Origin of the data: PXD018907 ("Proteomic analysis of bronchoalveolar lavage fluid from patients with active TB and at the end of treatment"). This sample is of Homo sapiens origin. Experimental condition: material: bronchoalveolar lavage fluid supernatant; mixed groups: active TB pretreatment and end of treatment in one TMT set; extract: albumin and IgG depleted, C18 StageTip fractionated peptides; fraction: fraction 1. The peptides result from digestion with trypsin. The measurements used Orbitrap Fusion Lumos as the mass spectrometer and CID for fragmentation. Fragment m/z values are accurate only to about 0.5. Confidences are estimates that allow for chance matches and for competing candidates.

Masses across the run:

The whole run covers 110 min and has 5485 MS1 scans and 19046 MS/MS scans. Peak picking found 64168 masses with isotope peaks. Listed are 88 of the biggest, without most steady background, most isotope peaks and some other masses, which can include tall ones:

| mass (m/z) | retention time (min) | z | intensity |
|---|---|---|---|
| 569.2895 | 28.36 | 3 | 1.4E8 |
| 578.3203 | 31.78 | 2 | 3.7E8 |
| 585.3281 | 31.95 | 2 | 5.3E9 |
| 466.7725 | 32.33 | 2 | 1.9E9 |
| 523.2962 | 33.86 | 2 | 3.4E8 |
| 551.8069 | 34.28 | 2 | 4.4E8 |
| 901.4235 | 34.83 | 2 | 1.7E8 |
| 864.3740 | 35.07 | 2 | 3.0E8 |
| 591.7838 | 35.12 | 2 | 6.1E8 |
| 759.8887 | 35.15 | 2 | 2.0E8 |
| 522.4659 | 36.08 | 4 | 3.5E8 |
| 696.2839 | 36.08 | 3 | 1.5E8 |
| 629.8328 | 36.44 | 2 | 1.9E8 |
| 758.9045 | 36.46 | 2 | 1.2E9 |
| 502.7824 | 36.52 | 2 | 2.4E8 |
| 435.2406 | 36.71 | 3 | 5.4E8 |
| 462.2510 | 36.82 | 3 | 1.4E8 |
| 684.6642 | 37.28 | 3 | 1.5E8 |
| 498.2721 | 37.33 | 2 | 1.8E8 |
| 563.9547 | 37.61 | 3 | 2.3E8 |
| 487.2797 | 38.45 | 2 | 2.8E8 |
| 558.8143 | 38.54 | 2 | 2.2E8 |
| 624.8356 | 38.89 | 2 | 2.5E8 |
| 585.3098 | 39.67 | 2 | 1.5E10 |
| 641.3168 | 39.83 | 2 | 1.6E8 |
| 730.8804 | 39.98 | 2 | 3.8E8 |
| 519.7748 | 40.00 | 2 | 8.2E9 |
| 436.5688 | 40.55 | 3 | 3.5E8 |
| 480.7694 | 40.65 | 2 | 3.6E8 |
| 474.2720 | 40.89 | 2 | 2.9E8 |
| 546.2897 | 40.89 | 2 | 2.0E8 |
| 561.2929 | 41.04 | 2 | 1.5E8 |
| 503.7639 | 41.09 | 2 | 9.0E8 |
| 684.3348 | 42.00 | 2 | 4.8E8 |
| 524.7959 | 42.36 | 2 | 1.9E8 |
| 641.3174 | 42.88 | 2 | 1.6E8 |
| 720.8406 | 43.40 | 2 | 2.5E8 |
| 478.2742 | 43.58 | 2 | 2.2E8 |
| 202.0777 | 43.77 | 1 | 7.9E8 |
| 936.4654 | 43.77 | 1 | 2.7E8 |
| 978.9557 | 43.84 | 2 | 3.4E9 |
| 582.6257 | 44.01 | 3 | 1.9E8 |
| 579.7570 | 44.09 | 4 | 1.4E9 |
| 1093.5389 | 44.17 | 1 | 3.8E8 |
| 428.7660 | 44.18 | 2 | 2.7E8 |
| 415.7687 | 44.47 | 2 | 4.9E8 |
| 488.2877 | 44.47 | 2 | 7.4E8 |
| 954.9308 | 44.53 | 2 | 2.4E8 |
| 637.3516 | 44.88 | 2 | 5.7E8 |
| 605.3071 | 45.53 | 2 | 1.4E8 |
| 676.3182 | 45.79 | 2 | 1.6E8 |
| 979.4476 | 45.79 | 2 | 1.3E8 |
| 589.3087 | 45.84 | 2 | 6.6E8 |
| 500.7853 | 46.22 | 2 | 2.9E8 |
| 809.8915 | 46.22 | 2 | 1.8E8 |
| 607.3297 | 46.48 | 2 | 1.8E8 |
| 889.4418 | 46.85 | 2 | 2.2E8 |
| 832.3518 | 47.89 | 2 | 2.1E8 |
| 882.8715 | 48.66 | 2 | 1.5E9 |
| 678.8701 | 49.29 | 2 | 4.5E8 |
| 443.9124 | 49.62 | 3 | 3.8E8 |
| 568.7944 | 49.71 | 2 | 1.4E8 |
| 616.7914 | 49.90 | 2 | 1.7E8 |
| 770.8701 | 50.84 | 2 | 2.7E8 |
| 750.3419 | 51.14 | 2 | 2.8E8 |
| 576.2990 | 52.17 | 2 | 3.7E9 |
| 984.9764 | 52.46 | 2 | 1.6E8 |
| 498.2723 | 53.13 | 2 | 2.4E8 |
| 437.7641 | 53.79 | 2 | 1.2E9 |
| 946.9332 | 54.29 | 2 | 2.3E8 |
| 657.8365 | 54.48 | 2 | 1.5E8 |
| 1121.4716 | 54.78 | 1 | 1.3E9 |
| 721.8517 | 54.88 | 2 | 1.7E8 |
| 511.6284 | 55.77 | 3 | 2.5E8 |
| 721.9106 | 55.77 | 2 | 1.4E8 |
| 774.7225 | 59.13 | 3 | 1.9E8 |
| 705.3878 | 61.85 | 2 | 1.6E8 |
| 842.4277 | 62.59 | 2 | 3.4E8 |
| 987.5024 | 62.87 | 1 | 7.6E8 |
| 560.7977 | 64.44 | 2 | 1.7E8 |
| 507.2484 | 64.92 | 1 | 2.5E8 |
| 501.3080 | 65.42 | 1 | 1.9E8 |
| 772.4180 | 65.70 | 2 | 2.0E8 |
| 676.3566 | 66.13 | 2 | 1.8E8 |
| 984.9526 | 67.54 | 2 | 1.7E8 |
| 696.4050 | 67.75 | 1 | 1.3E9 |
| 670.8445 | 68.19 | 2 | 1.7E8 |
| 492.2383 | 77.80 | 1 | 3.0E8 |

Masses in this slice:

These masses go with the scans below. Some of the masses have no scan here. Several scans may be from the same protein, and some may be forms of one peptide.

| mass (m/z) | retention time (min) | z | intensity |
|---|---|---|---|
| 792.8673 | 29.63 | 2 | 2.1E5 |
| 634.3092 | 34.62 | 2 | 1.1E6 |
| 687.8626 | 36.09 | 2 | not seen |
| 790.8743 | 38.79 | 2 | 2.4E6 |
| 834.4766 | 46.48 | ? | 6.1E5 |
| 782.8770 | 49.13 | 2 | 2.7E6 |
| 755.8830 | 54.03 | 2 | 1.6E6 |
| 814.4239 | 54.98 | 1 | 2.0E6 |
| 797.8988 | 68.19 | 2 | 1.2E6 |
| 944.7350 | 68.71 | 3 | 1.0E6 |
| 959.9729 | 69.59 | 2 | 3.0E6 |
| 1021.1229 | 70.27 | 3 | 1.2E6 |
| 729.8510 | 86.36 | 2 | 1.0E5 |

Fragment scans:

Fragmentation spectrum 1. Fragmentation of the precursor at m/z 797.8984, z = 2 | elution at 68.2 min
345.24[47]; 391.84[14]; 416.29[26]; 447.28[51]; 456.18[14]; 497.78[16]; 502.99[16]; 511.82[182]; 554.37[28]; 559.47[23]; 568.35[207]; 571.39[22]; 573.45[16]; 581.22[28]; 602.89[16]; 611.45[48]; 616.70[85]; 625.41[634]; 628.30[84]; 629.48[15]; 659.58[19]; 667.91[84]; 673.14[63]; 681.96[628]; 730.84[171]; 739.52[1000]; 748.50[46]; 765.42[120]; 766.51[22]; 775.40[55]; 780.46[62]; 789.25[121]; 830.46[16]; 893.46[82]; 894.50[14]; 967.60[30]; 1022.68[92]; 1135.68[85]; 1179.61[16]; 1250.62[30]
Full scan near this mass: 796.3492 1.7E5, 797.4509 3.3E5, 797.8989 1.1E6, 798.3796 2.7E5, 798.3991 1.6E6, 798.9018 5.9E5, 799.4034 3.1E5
Best hit: (tmt)-DAPDHQELNLDV, very high
Source protein: Complement C3 (C3, P01024)
Assignments:
b11(2+)	739.52
b9(2+)	625.41
b10(2+)	681.96
b8(2+)	568.35
b7(2+)	511.82
precursor-H2O(2+)	789.25
b5	765.42
b7	1022.68
b8	1135.68
b4	628.30
b6	893.46
b6(2+)	447.28
b1	345.24
y8	967.60
y11	1250.62
y10-H2O(2+)	581.22
b2	416.29
b5+i	766.51
y5	573.45
b4+i	629.48
b6+i	894.50

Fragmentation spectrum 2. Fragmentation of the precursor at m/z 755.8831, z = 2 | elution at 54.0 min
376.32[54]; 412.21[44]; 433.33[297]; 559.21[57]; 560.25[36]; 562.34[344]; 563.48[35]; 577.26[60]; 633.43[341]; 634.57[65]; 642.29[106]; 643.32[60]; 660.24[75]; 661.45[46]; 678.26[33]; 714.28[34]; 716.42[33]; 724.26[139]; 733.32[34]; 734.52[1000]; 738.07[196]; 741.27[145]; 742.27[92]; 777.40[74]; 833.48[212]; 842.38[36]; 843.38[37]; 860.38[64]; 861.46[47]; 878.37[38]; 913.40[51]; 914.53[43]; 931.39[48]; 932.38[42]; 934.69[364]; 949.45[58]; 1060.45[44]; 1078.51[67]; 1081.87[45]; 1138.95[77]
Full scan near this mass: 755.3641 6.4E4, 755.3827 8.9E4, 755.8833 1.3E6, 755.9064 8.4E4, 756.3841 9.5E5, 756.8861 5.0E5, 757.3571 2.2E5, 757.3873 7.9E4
Best hit: ENEGFTVTAEGK(tmt), very high
Source protein: Complement C3 (C3, P01024)
Assignments:
y5	734.52
y7	934.69
y3	562.34
y4	633.43
y2	433.33
y6	833.48
b6-H2O	660.24
b7	777.40
b10	1078.51
b8-H2O	860.38
b5	577.26
b9	949.45
b5-H2O	559.21
y1	376.32
b9-H2O	931.39
b4-H2O	412.21
b10-H2O	1060.45
b8	878.37
y3+i	563.48
y5-H2O	716.42
b6	678.26

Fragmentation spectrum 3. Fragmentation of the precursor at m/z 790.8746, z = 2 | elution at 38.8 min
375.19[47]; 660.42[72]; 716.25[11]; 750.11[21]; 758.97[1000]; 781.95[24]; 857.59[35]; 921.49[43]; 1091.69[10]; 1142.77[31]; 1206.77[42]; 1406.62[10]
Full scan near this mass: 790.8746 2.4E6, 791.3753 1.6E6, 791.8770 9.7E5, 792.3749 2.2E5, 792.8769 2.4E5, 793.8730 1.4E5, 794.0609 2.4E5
Best hit: (tmt)-AQM(ox)TEDAVDAER, high
Source protein: Complement C3 (C3, P01024)
Assignments:
y3	375.19
b6	921.49
b9	1206.77
precursor-H2O(2+)	781.95
b11	1406.62
b8	1091.69

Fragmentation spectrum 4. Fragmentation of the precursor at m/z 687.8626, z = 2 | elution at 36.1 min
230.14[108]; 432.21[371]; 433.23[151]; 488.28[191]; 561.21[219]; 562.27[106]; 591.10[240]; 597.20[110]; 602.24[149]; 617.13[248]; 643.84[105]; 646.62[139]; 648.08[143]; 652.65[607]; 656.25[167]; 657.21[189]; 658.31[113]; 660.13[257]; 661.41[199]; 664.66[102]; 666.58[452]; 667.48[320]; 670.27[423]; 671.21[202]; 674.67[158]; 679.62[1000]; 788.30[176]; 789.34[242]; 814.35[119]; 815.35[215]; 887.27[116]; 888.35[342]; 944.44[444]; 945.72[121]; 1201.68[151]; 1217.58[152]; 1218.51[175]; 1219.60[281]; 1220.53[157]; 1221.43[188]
Best hit: (tmt)-SDEVQVGQQR, very high
Source protein: Complement C3 (C3, P01024)
Assignments:
precursor-NH3(2+)	679.62
b7	944.44
b2	432.21
b3	561.21
y4	488.28
b5	788.30
b2+i	433.23
y7	814.35
b3+i	562.27

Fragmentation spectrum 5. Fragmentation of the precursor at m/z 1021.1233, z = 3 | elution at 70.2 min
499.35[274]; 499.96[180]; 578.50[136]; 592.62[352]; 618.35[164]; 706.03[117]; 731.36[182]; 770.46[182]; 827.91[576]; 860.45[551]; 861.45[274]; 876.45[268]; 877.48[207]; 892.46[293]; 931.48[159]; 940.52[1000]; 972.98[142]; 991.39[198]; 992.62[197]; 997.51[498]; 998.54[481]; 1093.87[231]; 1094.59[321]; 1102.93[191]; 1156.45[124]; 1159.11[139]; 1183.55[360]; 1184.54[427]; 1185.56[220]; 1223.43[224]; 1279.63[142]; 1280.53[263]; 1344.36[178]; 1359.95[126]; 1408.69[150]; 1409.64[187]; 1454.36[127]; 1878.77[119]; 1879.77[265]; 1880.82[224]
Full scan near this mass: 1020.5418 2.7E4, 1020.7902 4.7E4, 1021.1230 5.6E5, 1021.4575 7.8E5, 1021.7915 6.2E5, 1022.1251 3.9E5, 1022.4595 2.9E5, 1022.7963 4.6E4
Best hit: (tmt)-DTWVEHWPEEDEC(cam)QDEENQK(tmt), very high
Source protein: Complement C3 (C3, P01024)
Assignments:
b5	860.45
b6	997.51
b7	1183.55
b7(2+)	592.62
b5+i	861.45
b6(2+)	499.35
y5	876.45
b8	1280.53
b15(2+)	1093.87
y6	991.39
b9	1409.64
b4	731.36
y3	618.35
y9	1408.69
y8 or b18(2+)	1279.63
y13	1878.77

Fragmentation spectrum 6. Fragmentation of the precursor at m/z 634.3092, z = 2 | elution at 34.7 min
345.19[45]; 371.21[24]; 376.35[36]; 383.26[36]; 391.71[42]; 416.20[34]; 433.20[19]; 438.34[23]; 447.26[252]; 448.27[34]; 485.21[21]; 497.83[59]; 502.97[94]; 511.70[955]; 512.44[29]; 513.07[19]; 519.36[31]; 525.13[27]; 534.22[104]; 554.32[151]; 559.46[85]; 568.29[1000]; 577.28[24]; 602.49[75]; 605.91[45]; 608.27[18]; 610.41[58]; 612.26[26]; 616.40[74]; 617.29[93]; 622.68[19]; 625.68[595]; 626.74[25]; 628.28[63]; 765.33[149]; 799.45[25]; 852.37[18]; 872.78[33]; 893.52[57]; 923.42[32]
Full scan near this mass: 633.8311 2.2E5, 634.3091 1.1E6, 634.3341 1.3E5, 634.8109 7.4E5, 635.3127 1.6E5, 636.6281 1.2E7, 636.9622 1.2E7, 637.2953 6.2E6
Relative to scan 1, the neutral mass is about 327.18 Da lighter. Recurring here: scan 1's b1, b2, b4, b5, b6, b6(2+), b7(2+) and b8(2+). Moved by the same mass: that scan's y11 to 923.42 (y8 here).
Best hit: (tmt)-DAPDHQELN, very high
Source protein: Complement C3 (C3, P01024)
Assignments:
b8(2+)	568.29
b7(2+)	511.70
precursor-H2O(2+)	625.68
b6(2+)	447.26
b5	765.33
b8-H2O(2+)	559.46
b4	628.28
b4-H2O	610.41
b6	893.52
b1	345.19
b2	416.20
y8	923.42
y7	852.37

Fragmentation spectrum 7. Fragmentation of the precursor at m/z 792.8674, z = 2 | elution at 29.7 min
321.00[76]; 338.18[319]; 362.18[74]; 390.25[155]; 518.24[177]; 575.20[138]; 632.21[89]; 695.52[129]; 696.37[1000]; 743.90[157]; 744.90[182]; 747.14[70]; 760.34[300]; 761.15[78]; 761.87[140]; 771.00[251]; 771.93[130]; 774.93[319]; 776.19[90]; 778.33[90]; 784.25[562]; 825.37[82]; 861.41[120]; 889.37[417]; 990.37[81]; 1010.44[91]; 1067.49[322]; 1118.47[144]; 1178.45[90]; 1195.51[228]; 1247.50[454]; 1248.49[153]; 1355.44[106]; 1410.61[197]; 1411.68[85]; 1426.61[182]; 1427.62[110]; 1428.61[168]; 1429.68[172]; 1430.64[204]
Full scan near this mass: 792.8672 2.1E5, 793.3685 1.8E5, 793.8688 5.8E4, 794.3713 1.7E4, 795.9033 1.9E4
Best hit: (tmt)-C(cam)QGGQETQEYR, very high
Source protein: Leukocyte immunoglobulin-like receptor subfamily B member 1 (LILRB1, Q8NHL6)
Assignments:
y5	696.37
precursor-H2O(2+)	784.25
b9	1247.50
b6	889.37
y9	1067.49
y2	338.18
b5	760.34
y10	1195.51
b10	1410.61
b2	518.24
b1	390.25
b9+i	1248.49
b8	1118.47
b3	575.20
a6	861.41
y8	1010.44
y10-NH3	1178.45
b4	632.21
b10+i	1411.68
y6	825.37
b7	990.37
b5+i	761.15
y2-NH3	321.00
a1	362.18

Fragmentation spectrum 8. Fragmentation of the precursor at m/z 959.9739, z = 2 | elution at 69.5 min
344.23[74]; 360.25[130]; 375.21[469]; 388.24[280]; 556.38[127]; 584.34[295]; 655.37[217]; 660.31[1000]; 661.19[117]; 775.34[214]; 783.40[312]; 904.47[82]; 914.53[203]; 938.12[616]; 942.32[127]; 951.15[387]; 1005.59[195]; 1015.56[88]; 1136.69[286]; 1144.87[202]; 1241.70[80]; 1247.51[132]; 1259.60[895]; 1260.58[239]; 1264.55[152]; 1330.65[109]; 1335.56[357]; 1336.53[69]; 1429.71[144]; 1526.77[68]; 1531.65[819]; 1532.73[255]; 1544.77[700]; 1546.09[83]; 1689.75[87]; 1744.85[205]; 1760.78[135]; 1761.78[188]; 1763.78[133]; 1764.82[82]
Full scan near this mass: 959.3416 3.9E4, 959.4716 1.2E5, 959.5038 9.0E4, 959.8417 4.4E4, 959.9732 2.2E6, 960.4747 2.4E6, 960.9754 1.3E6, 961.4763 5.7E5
Compared with scan 3, this peptide measures about 338.20 Da heavier. Shared peaks include that scan's y3. Moved by the same mass: scan 3's b6 to 1259.60 (b10 here), b8 to 1429.71 (b12 here), b9 to 1544.77 (b13 here), b11 to 1744.85 (b15 here).
Best hit: (tmt)-GTPVAQMTEDAVDAER, very high
Source protein: Complement C3 (C3, P01024)
Assignments:
y6	660.31
b10	1259.60
y14	1531.65
b13	1544.77
y3	375.21
precursor-H2O(2+)	951.15
y12	1335.56
b6	783.40
b4	584.34
b2	388.24
y14+i	1532.73
b10+i	1260.58
b5	655.37
y7	775.34
b15	1744.85
b7	914.53
y9	1005.59
y11	1264.55
b12	1429.71
y11-NH3	1247.51
a2	360.25
a4	556.38
y6+i	661.19
b11	1330.65
b8	1015.56
y8	904.47
b10-H2O	1241.70
y12+i	1336.53
b13-H2O	1526.77

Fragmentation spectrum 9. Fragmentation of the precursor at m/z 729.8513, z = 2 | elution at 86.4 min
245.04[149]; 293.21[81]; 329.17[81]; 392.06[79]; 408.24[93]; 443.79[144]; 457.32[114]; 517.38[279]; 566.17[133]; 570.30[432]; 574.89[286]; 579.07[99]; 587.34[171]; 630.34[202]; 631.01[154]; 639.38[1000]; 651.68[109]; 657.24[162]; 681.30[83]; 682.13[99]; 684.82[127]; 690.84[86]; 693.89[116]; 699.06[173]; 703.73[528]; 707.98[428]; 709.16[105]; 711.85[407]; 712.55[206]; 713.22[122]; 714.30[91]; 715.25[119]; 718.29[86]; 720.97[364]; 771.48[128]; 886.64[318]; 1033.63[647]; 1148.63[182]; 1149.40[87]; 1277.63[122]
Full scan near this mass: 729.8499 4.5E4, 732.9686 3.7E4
Best hit: (tmt)-VQLSNDFDEY, very high
Source protein: Complement C3 (C3, P01024)
Assignments:
b4-H2O	639.38
b7	1033.63
b3	570.30
precursor-H2O(2+)	720.97
b6	886.64
b8	1148.63
b4	657.24
b5	771.48
b9	1277.63
b2	457.32
y3-H2O	408.24
y2-H2O	293.21
b1	329.17

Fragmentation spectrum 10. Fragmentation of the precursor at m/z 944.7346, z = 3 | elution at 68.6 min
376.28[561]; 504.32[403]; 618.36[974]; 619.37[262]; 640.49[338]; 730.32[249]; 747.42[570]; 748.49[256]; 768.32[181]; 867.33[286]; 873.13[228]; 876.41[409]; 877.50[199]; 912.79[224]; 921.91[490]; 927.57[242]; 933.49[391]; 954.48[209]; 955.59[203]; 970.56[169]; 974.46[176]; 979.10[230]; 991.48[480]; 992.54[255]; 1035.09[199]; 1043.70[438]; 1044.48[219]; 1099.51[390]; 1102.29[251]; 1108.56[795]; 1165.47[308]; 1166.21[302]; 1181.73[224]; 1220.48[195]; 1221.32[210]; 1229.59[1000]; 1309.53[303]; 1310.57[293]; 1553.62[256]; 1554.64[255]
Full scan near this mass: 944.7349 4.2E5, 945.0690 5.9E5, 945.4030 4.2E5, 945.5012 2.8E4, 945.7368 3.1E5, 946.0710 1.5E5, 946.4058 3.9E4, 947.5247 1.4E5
Relative to scan 5, the neutral mass is about 229.17 Da lighter. Shared peaks include that scan's y3, y5 and y6. Shifted by that mass, divided by the ion's charge: scan 5's b6 to 768.32, b7 to 954.48, b15(2+) to 979.10.
Best hit: DTWVEHWPEEDEC(cam)QDEENQK(tmt), very high
Source protein: Complement C3 (C3, P01024)
Assignments:
y3	618.36
y4	747.42
y1	376.28
y6	991.48
b16(2+)	1043.70
y5	876.41
y2	504.32
y8(2+)	640.49
b10	1309.53
y16(2+)	1166.21
b10+i	1310.57
y3+i	619.37
y4+i	748.49
b12	1553.62
y6+i	992.54
b12+i	1554.64
y4-NH3	730.32
b15(2+)	979.10
b14-NH3(2+) or b14-H2O(2+)	912.79
b7	954.48
y5+i	877.50
b6	768.32
y6-NH3	974.46

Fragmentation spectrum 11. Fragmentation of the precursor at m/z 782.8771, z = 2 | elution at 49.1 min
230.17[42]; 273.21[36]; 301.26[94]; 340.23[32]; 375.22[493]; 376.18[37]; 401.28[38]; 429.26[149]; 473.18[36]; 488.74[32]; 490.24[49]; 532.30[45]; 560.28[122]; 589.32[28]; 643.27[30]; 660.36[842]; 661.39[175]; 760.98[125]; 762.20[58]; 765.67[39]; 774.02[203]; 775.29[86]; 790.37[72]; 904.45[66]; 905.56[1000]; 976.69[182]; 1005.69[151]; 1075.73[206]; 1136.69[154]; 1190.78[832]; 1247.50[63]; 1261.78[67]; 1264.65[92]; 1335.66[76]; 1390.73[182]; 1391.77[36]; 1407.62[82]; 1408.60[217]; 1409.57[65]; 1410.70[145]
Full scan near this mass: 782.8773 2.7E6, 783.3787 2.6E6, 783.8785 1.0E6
Compared with scan 3, this peptide measures about 15.99 Da lighter. Shared peaks include scan 3's y3. Shifted by that mass: that scan's b6 to 905.56, b8 to 1075.73, b9 to 1190.78, b11 to 1390.73.
Best hit: (tmt)-AQMTEDAVDAER, very high
Source protein: Complement C3 (C3, P01024)
Assignments:
b6	905.56
y6	660.36
b9	1190.78
y3	375.22
b8	1075.73
precursor-H2O(2+)	774.02
b11	1390.73
b7	976.69
y10	1136.69
y9	1005.69
b2	429.26
b3	560.28
b1	301.26
y11	1264.65
y7	775.29
b5	790.37
b10	1261.78
y8	904.45
y11-NH3	1247.50
y4	490.24
a3	532.30
a2	401.28
y3+i	376.18
b11+i	1391.77
a1	273.21
y4-NH3	473.18
y5	589.32

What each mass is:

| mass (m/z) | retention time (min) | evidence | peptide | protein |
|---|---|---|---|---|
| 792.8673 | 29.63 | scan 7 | (tmt)-C(cam)QGGQETQEYR | LILRB1 |
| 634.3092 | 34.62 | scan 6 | (tmt)-DAPDHQELN | C3 |
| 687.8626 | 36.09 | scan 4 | (tmt)-SDEVQVGQQR | C3 |
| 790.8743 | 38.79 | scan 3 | (tmt)-AQM(ox)TEDAVDAER | C3 |
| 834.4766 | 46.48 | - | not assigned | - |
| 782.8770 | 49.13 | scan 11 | (tmt)-AQMTEDAVDAER | C3 |
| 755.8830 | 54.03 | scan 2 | ENEGFTVTAEGK(tmt) | C3 |
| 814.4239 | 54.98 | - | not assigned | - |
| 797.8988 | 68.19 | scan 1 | (tmt)-DAPDHQELNLDV | C3 |
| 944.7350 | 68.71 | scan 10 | DTWVEHWPEEDEC(cam)QDEENQK(tmt) | C3 |
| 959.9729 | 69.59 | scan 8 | (tmt)-GTPVAQMTEDAVDAER | C3 |
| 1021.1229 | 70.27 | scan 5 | (tmt)-DTWVEHWPEEDEC(cam)QDEENQK(tmt) | C3 |
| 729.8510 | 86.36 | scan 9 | (tmt)-VQLSNDFDEY | C3 |

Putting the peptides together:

- Scans 1, 2, 3, 4, 5, 6, 8, 9, 10 and 11: 8 peptides of Complement C3 (C3, P01024). These scans cover residues 984-999, 1285-1296, 1326-1337, 1552-1561, 1573-1582 and 1625-1644 of its 1663 residues.